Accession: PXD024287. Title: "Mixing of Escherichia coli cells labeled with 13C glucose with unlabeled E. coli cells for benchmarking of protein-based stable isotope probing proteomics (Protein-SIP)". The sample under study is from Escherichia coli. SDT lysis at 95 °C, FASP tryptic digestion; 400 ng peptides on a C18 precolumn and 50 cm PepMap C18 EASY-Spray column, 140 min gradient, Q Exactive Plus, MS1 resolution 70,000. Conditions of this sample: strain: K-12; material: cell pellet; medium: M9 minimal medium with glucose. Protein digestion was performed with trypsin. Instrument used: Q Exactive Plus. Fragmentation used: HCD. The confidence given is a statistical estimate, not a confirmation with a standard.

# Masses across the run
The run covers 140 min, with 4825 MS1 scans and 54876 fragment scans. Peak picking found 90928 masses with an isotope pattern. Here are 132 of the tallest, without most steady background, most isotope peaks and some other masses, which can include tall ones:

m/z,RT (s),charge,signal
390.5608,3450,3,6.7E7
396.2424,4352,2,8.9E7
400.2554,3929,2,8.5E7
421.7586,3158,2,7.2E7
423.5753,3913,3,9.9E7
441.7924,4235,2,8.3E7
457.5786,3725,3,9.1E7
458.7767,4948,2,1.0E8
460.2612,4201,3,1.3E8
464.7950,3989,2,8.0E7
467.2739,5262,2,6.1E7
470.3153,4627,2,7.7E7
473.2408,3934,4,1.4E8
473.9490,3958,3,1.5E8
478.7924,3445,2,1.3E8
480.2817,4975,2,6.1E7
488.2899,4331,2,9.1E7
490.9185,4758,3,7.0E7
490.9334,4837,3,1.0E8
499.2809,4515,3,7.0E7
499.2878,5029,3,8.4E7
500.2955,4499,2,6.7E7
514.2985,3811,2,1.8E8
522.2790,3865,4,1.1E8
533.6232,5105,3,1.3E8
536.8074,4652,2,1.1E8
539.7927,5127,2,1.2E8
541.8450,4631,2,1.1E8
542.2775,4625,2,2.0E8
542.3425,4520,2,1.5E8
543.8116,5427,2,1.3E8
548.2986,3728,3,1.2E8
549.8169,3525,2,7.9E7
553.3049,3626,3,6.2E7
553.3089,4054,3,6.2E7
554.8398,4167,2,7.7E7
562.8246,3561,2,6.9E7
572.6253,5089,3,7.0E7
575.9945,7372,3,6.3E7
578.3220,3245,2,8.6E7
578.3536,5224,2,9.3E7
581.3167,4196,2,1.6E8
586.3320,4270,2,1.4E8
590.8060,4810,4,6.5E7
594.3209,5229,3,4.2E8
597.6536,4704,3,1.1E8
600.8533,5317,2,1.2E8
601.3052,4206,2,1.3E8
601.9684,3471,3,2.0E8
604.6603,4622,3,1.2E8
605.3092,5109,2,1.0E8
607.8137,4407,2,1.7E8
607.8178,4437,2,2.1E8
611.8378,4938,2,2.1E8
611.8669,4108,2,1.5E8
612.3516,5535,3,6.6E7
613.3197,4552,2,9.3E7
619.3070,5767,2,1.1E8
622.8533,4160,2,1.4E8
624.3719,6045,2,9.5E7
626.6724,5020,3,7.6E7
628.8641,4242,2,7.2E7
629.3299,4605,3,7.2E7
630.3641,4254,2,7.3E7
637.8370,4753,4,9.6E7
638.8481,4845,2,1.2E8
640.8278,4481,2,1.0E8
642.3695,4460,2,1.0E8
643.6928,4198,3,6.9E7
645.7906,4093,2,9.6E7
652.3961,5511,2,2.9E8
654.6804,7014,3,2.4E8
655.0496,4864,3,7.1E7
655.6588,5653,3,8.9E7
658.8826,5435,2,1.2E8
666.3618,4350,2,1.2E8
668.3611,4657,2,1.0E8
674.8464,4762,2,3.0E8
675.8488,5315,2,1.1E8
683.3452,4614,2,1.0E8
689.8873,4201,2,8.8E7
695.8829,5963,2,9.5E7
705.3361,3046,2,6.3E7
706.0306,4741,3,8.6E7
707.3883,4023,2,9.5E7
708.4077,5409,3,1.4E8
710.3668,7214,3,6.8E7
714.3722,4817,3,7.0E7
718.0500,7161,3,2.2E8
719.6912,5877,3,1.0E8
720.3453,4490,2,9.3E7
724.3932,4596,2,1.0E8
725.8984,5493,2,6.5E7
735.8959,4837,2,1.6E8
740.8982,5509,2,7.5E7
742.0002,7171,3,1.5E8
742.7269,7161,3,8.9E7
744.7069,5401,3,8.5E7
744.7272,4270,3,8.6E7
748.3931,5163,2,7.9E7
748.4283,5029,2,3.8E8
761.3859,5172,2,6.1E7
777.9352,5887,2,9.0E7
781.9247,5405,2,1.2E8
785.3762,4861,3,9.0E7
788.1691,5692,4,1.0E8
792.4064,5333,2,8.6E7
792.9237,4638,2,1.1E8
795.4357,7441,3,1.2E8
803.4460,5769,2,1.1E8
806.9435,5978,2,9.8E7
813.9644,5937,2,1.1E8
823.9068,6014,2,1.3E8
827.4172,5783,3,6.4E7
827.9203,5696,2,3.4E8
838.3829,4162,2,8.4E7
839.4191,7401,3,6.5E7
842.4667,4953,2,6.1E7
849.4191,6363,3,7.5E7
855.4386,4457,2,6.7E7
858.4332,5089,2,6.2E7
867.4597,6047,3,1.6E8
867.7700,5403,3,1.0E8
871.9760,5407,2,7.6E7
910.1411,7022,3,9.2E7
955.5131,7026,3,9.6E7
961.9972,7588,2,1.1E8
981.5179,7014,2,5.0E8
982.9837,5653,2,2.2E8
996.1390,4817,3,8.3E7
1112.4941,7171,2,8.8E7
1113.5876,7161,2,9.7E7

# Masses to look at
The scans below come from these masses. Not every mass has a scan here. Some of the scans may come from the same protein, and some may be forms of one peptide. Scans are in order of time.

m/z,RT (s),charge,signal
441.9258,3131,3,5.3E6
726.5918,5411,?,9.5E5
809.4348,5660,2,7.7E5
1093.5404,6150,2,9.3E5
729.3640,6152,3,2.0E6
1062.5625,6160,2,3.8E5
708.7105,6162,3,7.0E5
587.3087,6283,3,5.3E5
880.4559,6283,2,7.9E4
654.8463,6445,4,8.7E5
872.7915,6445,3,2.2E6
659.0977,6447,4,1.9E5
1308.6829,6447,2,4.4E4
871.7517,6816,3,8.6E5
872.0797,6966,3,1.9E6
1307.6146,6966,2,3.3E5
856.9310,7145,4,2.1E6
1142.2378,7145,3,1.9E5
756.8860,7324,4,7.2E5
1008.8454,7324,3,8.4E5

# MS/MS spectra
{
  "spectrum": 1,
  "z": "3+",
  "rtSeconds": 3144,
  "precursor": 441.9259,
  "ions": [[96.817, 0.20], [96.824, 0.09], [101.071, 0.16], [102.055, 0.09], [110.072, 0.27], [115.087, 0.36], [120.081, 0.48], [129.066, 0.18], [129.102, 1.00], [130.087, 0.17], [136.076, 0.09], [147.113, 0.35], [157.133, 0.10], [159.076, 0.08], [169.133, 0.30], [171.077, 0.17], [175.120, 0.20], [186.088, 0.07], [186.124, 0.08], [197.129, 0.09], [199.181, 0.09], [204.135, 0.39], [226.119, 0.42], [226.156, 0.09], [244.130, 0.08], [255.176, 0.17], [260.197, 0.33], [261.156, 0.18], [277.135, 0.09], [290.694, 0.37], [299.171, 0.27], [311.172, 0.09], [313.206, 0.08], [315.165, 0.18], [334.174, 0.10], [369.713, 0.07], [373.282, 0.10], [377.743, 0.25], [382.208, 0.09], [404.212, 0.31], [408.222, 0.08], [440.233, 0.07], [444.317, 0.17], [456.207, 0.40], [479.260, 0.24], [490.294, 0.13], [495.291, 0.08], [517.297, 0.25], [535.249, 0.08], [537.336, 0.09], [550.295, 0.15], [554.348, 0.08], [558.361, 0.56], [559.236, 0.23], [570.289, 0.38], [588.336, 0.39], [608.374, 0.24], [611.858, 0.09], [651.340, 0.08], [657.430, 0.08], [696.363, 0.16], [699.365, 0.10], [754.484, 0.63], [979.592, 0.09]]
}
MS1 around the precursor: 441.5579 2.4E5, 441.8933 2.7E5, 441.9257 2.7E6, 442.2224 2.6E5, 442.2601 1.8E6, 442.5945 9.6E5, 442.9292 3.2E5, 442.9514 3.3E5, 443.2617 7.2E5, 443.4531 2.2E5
Best candidate: TDKPQPVNALLK (very high, 99%)
From: Outer membrane protein TolC (tolC, P02930)
Interpreted peaks: 101.071: imm. Q, 129.102: y1-H2O, 130.087: y1-NH3, 147.113: y1, 260.197: y2, 277.135: b5-NH3²⁺, 299.171: internal-NAL, 311.172: internal-PVN, 334.174: b6²⁺, 373.282: y3, 377.743: y7²⁺, 382.208: internal-PVNA, 444.317: y4, 495.291: internal-PVNAL, 554.348: y10²⁺, 558.361: y5, 570.289: b5, 611.858: y11²⁺, 657.430: y6, 754.484: y7, 979.592: y9
Apparently also in the isolation window: TPKPIAQALAEGK (3+, m/z 441.93): 204.135: y2, 404.212: y4, 517.297: y5, 537.336: b5, 588.336: y6, 608.374: b6

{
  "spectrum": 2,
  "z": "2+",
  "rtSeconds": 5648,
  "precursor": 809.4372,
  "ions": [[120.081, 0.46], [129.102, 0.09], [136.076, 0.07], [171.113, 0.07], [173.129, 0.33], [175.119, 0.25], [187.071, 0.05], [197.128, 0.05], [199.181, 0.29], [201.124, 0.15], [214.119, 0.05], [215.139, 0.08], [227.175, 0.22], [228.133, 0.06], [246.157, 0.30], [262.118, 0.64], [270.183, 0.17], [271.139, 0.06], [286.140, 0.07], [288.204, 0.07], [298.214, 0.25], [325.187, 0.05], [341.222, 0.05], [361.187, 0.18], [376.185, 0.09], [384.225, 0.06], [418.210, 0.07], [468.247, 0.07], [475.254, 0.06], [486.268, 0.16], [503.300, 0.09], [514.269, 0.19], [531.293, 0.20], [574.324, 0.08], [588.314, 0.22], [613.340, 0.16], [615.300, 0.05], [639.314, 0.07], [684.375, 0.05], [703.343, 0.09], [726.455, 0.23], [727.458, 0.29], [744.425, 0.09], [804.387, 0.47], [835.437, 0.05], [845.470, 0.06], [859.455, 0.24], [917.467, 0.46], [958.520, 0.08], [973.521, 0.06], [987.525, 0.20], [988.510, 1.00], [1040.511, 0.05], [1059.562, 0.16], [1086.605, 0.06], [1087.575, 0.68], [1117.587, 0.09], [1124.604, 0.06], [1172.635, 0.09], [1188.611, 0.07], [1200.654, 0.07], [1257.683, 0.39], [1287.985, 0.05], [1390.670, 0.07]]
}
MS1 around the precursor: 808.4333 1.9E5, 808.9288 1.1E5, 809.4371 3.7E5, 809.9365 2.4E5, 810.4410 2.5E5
Best candidate: FNVGLVAITDVQN[Deamidated]AR (moderate, 70%); else FNVGLVAITDVQ[Deamidated]NAR (very low, 10%); else another sequence or form (very low, 20%)
Same sequence; the site is what is uncertain.
From: Outer membrane protein TolC (tolC, P02930)
Interpreted peaks, assuming the first: 120.081: imm. F, 171.113: internal-GL, 175.119: y1, 187.071: internal-N[Deamidated]A, 197.128: internal-IT-H2O, 214.119: internal-NV, 215.139: internal-IT, 228.133: internal-VQ, 246.157: y2, 262.118: b2, 270.183: internal-VGL, 271.139: internal-NVG, 341.222: internal-GLVA, 361.187: b3, 384.225: internal-NVGL, 418.210: b4, 503.300: a5, 514.269: b5-NH3, 531.293: b5, 588.314: y5, 613.340: b6-NH3, 684.375: b7-NH3, 703.343: y6, 804.387: y7, 917.467: y8, 988.510: y9, 1087.575: y10, 1200.654: y11, 1257.683: b12

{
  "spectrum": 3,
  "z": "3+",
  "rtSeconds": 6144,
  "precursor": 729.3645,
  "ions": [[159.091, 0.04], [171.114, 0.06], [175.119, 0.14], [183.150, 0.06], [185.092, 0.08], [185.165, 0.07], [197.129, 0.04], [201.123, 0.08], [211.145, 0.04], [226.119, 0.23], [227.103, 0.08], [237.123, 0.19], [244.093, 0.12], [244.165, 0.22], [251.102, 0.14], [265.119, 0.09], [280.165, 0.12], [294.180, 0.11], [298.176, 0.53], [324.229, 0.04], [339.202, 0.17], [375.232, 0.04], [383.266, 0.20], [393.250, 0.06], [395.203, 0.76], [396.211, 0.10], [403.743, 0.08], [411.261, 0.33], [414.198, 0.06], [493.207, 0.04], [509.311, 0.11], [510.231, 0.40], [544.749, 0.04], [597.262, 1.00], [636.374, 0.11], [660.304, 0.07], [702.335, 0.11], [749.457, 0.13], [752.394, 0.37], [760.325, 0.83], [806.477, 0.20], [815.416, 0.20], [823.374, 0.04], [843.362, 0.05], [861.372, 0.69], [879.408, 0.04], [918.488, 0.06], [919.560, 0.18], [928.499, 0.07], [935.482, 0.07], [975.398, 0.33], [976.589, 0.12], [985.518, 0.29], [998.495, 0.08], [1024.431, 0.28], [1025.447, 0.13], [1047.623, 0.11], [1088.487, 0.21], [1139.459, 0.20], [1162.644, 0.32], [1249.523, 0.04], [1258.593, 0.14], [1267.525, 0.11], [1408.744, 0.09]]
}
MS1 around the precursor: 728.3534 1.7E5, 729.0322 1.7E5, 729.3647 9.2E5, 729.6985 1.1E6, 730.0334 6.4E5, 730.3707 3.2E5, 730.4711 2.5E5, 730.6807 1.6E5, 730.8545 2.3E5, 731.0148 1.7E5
Best candidate: SPLLPQLGLGADYTYSN[Deamidated]GYR (very high, 99%)
From: Outer membrane protein TolC (tolC, P02930)
Interpreted peaks: 171.114: internal-LG, 175.119: y1, 183.150: internal-PL-CO, 185.092: b2, 211.145: internal-PL, 226.119: internal-PQ, 237.123: internal-YT-CO, 244.093: internal-GAD, 251.102: internal-YS, 265.119: internal-YT, 280.165: b3-H2O, 298.176: b3, 324.229: internal-PLL, 339.202: internal-LPQ, 383.266: a4, 393.250: b4-H2O, 395.203: y3, 411.261: b4, 493.207: y4-NH3, 509.311: internal-PQLGL, 510.231: y4, 597.262: y5, 636.374: b6, 749.457: b7, 760.325: y6, 806.477: b8, 843.362: y7-H2O, 861.372: y7, 879.408: y16-H2O²⁺, 919.560: b9, 976.589: b10, 1024.431: y8, 1047.623: b11, 1139.459: y9, 1162.644: b12, 1249.523: y11-H2O, 1267.525: y11, 1408.744: b14-H2O

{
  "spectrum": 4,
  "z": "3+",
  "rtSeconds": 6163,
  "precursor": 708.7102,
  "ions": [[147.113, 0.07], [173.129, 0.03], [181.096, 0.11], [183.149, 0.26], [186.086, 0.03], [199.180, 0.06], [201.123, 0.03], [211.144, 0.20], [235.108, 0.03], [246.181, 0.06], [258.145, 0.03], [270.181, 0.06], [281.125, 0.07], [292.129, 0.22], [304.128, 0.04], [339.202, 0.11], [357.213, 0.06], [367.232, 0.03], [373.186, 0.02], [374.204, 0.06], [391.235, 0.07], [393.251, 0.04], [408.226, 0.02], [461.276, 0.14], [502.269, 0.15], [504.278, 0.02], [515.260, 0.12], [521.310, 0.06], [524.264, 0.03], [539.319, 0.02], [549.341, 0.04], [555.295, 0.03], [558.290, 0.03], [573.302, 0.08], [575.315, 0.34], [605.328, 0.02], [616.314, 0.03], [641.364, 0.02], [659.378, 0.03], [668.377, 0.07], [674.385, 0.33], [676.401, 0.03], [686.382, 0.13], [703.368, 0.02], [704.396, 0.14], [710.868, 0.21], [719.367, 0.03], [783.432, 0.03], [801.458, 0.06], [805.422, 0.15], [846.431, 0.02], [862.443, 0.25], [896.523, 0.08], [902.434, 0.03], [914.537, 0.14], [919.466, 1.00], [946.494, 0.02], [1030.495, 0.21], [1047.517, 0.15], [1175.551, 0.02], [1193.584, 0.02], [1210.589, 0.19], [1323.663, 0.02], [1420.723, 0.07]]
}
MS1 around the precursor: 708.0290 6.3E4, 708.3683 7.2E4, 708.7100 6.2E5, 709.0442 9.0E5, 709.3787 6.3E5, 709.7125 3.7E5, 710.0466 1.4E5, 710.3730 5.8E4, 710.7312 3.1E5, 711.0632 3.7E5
Best candidate: VGLSFSLPIYQGGMVNSQVK (very high, 99%)
From: Outer membrane protein TolC (tolC, P02930)
Interpreted peaks: 147.113: y1, 173.129: internal-LS-CO, 183.149: internal-LP-CO, 186.086: internal-QG, 201.123: internal-LS, 211.144: internal-LP, 235.108: internal-SF, 246.181: y2, 258.145: internal-GLS, 270.181: b3, 292.129: internal-YQ, 339.202: b4-H2O, 357.213: b4, 461.276: y4, 502.269: internal-PIYQ, 504.278: b5, 515.260: y10-H2O²⁺, 524.264: y10²⁺, 558.290: y5-NH3, 573.302: b6-H2O, 575.315: y5, 674.385: y6, 676.401: a7, 686.382: b7-H2O, 704.396: b7, 710.868: y13²⁺, 783.432: b8-H2O, 801.458: b8, 805.422: y7, 862.443: y8, 896.523: b9-H2O, 902.434: y9-NH3, 914.537: b9, 919.466: y9, 1030.495: y10-NH3, 1047.517: y10, 1210.589: y11, 1323.663: y12, 1420.723: y13

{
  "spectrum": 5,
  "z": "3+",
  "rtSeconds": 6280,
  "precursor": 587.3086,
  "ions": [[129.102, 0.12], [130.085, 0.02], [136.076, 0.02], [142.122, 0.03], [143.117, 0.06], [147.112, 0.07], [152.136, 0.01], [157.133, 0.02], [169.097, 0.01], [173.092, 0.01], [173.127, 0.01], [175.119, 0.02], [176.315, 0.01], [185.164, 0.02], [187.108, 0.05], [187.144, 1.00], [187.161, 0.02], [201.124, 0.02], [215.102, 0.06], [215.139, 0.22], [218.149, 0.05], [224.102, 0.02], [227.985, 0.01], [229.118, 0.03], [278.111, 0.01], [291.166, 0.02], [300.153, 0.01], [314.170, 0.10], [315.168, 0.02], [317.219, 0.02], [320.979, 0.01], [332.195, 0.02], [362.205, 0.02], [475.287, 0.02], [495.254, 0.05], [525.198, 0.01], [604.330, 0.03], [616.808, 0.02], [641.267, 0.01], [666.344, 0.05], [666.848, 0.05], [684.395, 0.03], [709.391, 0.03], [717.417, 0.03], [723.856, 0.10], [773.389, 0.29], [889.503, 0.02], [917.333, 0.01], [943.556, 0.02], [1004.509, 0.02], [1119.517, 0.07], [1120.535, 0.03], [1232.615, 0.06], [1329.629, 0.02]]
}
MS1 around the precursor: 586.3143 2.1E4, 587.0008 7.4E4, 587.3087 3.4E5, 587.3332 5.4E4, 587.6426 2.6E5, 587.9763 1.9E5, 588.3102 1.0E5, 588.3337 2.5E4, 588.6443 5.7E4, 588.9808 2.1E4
Best candidate: TIVDVLDATTTLYNAK + a sodium ion in place of a proton (+21.982 Da) (site open) (high, 90%)
From: Outer membrane protein TolC (tolC, P02930)
Interpreted peaks: 129.102: y1-H2O, 130.085: y1-NH3, 136.076: imm. Y, 147.112: y1, 173.092: internal-AT, 187.108: internal-VD-CO, 187.144: a2, 201.124: y2-NH3, 215.102: internal-VD, 215.139: b2, 218.149: y2, 278.111: internal-YN, 314.170: internal-VDV, 315.168: y3-NH3, 332.195: y3, 495.254: y4, 616.808: y11²⁺, 666.344: y12²⁺, 666.848: y12²⁺+i, 709.391: y6, 723.856: y13²⁺, 773.389: y14²⁺, 1119.517: y10, 1232.615: y11

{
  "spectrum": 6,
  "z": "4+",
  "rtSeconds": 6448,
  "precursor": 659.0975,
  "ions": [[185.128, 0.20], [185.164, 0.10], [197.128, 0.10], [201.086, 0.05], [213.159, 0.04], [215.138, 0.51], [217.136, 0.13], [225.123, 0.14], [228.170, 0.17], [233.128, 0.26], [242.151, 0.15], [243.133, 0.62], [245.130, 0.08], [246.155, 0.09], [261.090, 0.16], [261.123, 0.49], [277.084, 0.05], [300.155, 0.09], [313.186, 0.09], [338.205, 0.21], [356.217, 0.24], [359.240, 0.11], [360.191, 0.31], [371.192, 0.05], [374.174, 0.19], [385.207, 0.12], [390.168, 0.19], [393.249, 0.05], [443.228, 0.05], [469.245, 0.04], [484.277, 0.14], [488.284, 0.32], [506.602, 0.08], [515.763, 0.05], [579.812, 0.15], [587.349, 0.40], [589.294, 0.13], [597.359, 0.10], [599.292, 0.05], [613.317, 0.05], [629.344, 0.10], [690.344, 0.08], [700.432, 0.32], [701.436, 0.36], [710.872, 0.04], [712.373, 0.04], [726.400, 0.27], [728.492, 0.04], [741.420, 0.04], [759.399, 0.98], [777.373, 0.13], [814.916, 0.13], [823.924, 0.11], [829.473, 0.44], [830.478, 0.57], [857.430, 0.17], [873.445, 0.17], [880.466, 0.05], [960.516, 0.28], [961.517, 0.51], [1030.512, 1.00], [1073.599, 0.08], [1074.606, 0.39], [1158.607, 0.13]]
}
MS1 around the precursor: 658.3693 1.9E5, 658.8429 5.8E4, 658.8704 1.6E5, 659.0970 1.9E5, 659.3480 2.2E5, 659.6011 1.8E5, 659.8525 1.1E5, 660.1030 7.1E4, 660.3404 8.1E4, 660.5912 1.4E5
Best candidate: LAAEVLEM[Oxidation]IEPYVKPGVSTGELDR picked at isotope +1 (very high, 99%)
From: Methionine aminopeptidase (map, P0AE20)
Interpreted peaks: 185.128: b2, 228.170: a3, 300.155: internal-AEV, 360.191: internal-PYV, 371.192: internal-AAEV, 385.207: b4, 390.168: internal-LEM[Oxidation], 484.277: b5, 488.284: internal-PYVK, 506.602: y14³⁺, 515.763: y10²⁺, 579.812: y11²⁺, 589.294: y5, 597.359: b6, 629.344: y12²⁺, 690.344: y6, 710.872: y13²⁺, 726.400: b7, 759.399: y14²⁺, 777.373: y7, 814.916: y15-H2O²⁺, 823.924: y15²⁺, 873.445: b8, 880.466: y16²⁺, 1030.512: y10, 1158.607: y11

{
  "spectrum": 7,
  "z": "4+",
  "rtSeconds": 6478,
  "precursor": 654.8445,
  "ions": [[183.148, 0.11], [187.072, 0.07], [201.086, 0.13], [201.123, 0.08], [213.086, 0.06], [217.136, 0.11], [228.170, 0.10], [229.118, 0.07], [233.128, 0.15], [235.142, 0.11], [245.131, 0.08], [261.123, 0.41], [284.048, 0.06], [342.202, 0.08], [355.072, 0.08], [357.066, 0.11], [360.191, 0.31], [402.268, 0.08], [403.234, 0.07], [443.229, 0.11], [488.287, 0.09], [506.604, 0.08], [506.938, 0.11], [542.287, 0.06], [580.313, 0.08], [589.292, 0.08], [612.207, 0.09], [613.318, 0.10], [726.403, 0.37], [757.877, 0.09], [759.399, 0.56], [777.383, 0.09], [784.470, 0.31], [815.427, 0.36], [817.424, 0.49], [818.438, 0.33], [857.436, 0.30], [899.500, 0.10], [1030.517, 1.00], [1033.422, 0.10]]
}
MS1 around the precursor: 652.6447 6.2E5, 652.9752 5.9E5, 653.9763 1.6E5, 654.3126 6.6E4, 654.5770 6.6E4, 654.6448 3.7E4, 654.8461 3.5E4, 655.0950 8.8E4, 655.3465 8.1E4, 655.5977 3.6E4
Best candidate: LAAEVLEMIEPYVKPGVSTGELDR (high, 90%)
From: Methionine aminopeptidase (map, P0AE20)
Interpreted peaks: 228.170: a3, 342.202: internal-EVL, 360.191: internal-PYV, 403.234: y3, 488.287: internal-PYVK, 506.604: y14³⁺, 506.938: y14³⁺+i, 589.292: y5, 726.403: b7, 759.399: y14²⁺, 777.383: y7, 857.436: b8, 1030.517: y10

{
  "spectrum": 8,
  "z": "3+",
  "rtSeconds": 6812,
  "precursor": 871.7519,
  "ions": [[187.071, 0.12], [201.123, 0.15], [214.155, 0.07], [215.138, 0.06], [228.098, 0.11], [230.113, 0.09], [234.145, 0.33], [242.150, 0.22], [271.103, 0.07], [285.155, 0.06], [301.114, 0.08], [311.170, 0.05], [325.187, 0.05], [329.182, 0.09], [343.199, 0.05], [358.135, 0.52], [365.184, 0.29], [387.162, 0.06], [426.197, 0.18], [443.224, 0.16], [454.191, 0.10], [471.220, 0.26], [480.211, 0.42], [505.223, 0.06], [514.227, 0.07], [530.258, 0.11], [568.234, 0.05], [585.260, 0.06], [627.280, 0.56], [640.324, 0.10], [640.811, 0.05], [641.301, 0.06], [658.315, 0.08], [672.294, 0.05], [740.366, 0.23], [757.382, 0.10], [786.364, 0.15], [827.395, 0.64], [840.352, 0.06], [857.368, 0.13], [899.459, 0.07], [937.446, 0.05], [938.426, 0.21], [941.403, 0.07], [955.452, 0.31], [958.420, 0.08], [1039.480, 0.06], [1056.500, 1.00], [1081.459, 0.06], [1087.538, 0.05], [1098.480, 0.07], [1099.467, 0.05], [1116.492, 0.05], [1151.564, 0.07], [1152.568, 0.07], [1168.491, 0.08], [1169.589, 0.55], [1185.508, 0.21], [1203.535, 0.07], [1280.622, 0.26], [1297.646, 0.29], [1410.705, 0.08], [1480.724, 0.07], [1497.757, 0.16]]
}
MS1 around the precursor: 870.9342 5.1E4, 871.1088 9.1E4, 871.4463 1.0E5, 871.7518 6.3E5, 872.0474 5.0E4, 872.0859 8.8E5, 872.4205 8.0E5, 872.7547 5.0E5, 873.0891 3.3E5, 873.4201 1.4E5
Best candidate: DANGINSNATSASLQLTQSIFDMSK (very high, 99%)
From: Outer membrane protein TolC (tolC, P02930)
Interpreted peaks: 187.071: b2, 201.123: internal-SL, 214.155: internal-LQ-CO, 215.138: internal-LT, 230.113: internal-TQ, 234.145: y2, 242.150: internal-LQ, 285.155: internal-NGI, 301.114: b3, 311.170: internal-SLQ-H2O, 325.187: internal-QLT-H2O, 329.182: internal-SLQ, 343.199: internal-QLT, 358.135: b4, 365.184: y3, 387.162: internal-NSNA, 443.224: a5, 454.191: b5-NH3, 471.220: b5, 480.211: y4, 568.234: b6-NH3, 585.260: b6, 627.280: y5, 640.324: y11-H2O²⁺, 640.811: y11-NH3²⁺, 672.294: b7, 740.366: y6, 827.395: y7, 840.352: b9-NH3, 857.368: b9, 937.446: y8-H2O, 938.426: y8-NH3, 941.403: b10-NH3, 955.452: y8, 958.420: b10, 1039.480: y9-NH3, 1056.500: y9, 1098.480: b12-H2O, 1099.467: b12-NH3, 1116.492: b12, 1151.564: y10-H2O, 1152.568: y10-NH3, 1169.589: y10, 1185.508: b13-H2O, 1280.622: y11-NH3, 1297.646: y11, 1480.724: y13-NH3, 1497.757: y13

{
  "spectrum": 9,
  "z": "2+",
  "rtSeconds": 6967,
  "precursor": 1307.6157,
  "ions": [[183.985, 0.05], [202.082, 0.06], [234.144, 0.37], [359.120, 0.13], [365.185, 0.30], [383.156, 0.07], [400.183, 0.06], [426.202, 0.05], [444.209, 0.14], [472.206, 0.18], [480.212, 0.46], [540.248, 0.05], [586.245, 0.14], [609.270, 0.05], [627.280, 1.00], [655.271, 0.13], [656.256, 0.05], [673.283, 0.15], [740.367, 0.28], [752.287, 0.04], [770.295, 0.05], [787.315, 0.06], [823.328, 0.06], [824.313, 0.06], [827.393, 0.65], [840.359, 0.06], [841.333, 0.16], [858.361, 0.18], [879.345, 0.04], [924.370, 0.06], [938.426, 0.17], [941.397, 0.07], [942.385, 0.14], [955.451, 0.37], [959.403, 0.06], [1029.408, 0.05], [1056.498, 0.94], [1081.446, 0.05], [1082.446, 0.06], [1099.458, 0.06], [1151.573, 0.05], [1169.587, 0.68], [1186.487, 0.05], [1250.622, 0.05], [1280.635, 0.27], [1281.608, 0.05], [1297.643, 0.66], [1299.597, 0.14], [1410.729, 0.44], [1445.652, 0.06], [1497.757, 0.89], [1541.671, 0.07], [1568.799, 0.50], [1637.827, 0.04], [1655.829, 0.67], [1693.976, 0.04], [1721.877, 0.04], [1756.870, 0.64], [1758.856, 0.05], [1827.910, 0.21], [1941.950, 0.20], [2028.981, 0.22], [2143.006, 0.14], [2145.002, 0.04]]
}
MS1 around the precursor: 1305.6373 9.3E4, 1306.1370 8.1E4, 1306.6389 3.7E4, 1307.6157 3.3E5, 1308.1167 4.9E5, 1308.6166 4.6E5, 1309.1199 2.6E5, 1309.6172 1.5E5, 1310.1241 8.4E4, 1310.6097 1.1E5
Compared with scan 8, the neutral mass is about 0.98 Da heavier. Shared peaks include scan 8's y5, y6, y7, y8, y9, y10, y11 and y13. Moved by the same mass: scan 8's b4 to 359.120, b5 to 472.206, b6 to 586.245, b7 to 673.283, b9 to 858.361.
Best candidate: DAN[Deamidated]GINSNATSASLQLTQSIFDMSK (high, 95%)
From: Outer membrane protein TolC (tolC, P02930)
Interpreted peaks: 202.082: internal-NS, 234.144: y2, 359.120: b4, 365.185: y3, 400.183: internal-N[Deamidated]GIN, 444.209: a5, 472.206: b5, 480.212: y4, 586.245: b6, 609.270: y5-H2O, 627.280: y5, 655.271: b7-H2O, 656.256: b7-NH3, 673.283: b7, 740.367: y6, 770.295: b8-NH3, 787.315: b8, 827.393: y7, 840.359: b9-H2O, 841.333: b9-NH3, 858.361: b9, 938.426: y8-NH3, 941.397: b10-H2O, 942.385: b10-NH3, 955.451: y8, 959.403: b10, 1029.408: b11-NH3, 1056.498: y9, 1099.458: b12-H2O, 1151.573: y10-H2O, 1169.587: y10, 1186.487: b13-H2O, 1280.635: y11-NH3, 1297.643: y11, 1299.597: b14-H2O, 1410.729: y12, 1445.652: b15, 1497.757: y13, 1568.799: y14, 1637.827: y15-H2O, 1655.829: y15, 1756.870: y16, 1827.910: y17, 1941.950: y18, 2028.981: y19, 2143.006: y20

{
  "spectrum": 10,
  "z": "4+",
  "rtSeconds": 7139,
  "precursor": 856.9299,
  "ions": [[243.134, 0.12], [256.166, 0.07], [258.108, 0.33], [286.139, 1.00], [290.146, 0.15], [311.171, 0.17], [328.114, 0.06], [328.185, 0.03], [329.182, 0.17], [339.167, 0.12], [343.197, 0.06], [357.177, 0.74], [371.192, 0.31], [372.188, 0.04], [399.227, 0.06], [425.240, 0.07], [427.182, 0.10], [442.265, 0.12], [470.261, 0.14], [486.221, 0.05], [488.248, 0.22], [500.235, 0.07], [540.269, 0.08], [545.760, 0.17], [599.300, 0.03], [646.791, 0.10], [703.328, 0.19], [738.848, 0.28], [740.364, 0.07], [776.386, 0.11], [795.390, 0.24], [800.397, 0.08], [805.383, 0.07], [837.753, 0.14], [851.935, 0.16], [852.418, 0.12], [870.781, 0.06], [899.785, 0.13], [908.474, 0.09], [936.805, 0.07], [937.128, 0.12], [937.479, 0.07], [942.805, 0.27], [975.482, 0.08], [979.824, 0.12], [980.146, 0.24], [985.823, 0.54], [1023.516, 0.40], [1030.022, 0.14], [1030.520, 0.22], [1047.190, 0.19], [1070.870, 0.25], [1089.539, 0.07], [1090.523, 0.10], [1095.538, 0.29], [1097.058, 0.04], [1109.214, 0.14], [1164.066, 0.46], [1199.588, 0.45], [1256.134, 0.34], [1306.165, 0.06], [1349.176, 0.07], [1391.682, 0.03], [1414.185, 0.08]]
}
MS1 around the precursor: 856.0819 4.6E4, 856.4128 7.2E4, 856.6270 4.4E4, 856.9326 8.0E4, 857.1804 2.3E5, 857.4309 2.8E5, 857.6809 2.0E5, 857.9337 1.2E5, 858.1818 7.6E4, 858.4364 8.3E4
Best candidate: VDAAIEESVIAHMNELLIALSDDAELSREDR (very high, 99%)
From: Uncharacterized protein YdcY (ydcY, P64457)
Interpreted peaks: 243.134: internal-IE, 256.166: internal-AAI, 258.108: internal-DAA, 286.139: b3, 290.146: y2, 329.182: a4, 339.167: b4-H2O, 357.177: b4, 371.192: internal-DAAI, 442.265: a5, 470.261: b5, 488.248: y8²⁺, 545.760: y9²⁺, 599.300: b6, 646.791: y11²⁺, 703.328: y12²⁺, 738.848: y13²⁺, 776.386: y20³⁺, 795.390: y14²⁺, 805.383: b15²⁺, 837.753: y22³⁺, 851.935: y15²⁺, 852.418: prec-H2O⁴⁺, 870.781: y23³⁺, 899.785: y24³⁺, 908.474: y16²⁺, 942.805: y25³⁺, 975.482: y8, 985.823: y26³⁺, 1023.516: y27³⁺, 1030.022: y18²⁺, 1030.520: y18²⁺+i, 1047.190: y28³⁺, 1070.870: y29³⁺, 1090.523: y9, 1095.538: y19²⁺, 1109.214: y30³⁺, 1164.066: y20²⁺, 1199.588: y21²⁺, 1256.134: y22²⁺, 1349.176: y24²⁺

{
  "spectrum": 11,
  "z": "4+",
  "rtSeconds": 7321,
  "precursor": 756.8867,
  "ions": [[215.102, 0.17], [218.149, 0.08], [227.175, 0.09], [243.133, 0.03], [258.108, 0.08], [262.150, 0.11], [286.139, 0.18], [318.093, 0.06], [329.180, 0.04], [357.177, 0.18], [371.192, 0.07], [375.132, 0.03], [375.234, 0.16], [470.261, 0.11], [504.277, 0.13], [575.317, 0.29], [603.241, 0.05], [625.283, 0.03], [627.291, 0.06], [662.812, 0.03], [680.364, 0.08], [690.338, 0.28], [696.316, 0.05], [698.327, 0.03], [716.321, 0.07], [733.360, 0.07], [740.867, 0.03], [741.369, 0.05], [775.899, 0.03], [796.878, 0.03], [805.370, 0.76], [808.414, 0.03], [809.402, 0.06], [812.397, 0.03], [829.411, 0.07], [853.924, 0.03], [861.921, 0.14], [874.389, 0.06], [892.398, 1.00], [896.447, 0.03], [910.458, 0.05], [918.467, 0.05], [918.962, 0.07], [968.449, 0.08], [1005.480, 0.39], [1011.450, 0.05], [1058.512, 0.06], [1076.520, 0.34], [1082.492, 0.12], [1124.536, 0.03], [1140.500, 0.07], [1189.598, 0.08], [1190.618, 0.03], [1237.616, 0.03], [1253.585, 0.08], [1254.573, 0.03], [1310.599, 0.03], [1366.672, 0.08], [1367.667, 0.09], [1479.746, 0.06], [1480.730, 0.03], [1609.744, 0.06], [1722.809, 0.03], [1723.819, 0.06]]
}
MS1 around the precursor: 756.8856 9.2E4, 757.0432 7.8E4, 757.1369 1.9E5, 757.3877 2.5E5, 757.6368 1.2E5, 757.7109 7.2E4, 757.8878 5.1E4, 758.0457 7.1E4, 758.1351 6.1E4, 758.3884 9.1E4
Against scan 10, this peptide measures about 400.17 Da lighter. Shared peaks include that scan's b3, b4 and b5. Shifted by that mass, divided by the ion's charge: scan 10's y8 to 575.317 (y5 here), y9 to 690.338 (y6 here), y25³⁺ to 809.402 (y22³⁺ here).
Best candidate: VDAAIEESVIAHMNELLIALSDDAELSR (very high, 99%)
From: Uncharacterized protein YdcY (ydcY, P64457)
Interpreted peaks: 215.102: b2, 227.175: internal-LL, 243.133: internal-IE, 258.108: internal-DAA, 262.150: y2, 286.139: b3, 318.093: internal-SDD, 329.180: a4, 357.177: b4, 371.192: internal-DAAI, 375.132: internal-MNE, 375.234: y3, 470.261: b5, 504.277: y4, 575.317: y5, 690.338: y6, 740.867: b14²⁺, 741.369: b14²⁺+i, 796.878: b15-NH3²⁺, 805.370: y7, 809.402: y22³⁺, 861.921: b16²⁺, 874.389: y8-H2O, 892.398: y8, 896.447: b9-H2O, 918.467: b17²⁺, 918.962: b17²⁺+i, 1005.480: y9, 1058.512: y10-H2O, 1076.520: y10, 1189.598: y11, 1366.672: b13, 1367.667: b13+i, 1480.730: b14, 1609.744: b15, 1722.809: b16, 1723.819: b16+i

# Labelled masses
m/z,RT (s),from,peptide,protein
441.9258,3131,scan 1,TDKPQPVNALLK,tolC
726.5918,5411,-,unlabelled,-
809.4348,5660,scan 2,FNVGLVAITDVQN[Deamidated]AR (site uncertain),tolC
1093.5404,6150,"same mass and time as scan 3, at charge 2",SPLLPQLGLGADYTYSN[Deamidated]GYR,tolC
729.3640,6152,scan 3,SPLLPQLGLGADYTYSN[Deamidated]GYR,tolC
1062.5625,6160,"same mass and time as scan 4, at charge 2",VGLSFSLPIYQGGMVNSQVK,tolC
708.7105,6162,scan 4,VGLSFSLPIYQGGMVNSQVK,tolC
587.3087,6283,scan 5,TIVDVLDATTTLYNAK with a sodium ion in place of a proton (+21.982 Da) (unlocalised),tolC
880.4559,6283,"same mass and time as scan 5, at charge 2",TIVDVLDATTTLYNAK with a sodium ion in place of a proton (+21.982 Da); the site is not settled,tolC
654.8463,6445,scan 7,LAAEVLEMIEPYVKPGVSTGELDR,map
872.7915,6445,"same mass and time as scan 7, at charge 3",LAAEVLEMIEPYVKPGVSTGELDR,map
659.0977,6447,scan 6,LAAEVLEM[Oxidation]IEPYVKPGVSTGELDR picked at isotope +1,map
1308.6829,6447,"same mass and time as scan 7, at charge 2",LAAEVLEMIEPYVKPGVSTGELDR,map
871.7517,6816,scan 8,DANGINSNATSASLQLTQSIFDMSK,tolC
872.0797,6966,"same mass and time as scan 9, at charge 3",DAN[Deamidated]GINSNATSASLQLTQSIFDMSK,tolC
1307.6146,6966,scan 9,DAN[Deamidated]GINSNATSASLQLTQSIFDMSK,tolC
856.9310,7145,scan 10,VDAAIEESVIAHMNELLIALSDDAELSREDR,ydcY
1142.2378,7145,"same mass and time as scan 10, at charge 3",VDAAIEESVIAHMNELLIALSDDAELSREDR,ydcY
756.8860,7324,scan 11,VDAAIEESVIAHMNELLIALSDDAELSR,ydcY
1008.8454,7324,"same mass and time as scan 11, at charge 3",VDAAIEESVIAHMNELLIALSDDAELSR,ydcY

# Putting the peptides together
- Scans 1, 2, 3, 4, 5, 8 and 9: 6 peptides of Outer membrane protein TolC (tolC, P02930). These scans cover residues 58-102, 166-180, 225-236, 306-325 and 390-405 of its 493 residues.
- Scans 10 and 11: 2 peptides of Uncharacterized protein YdcY (ydcY, P64457). These scans cover residues 11-41 of its 77 residues.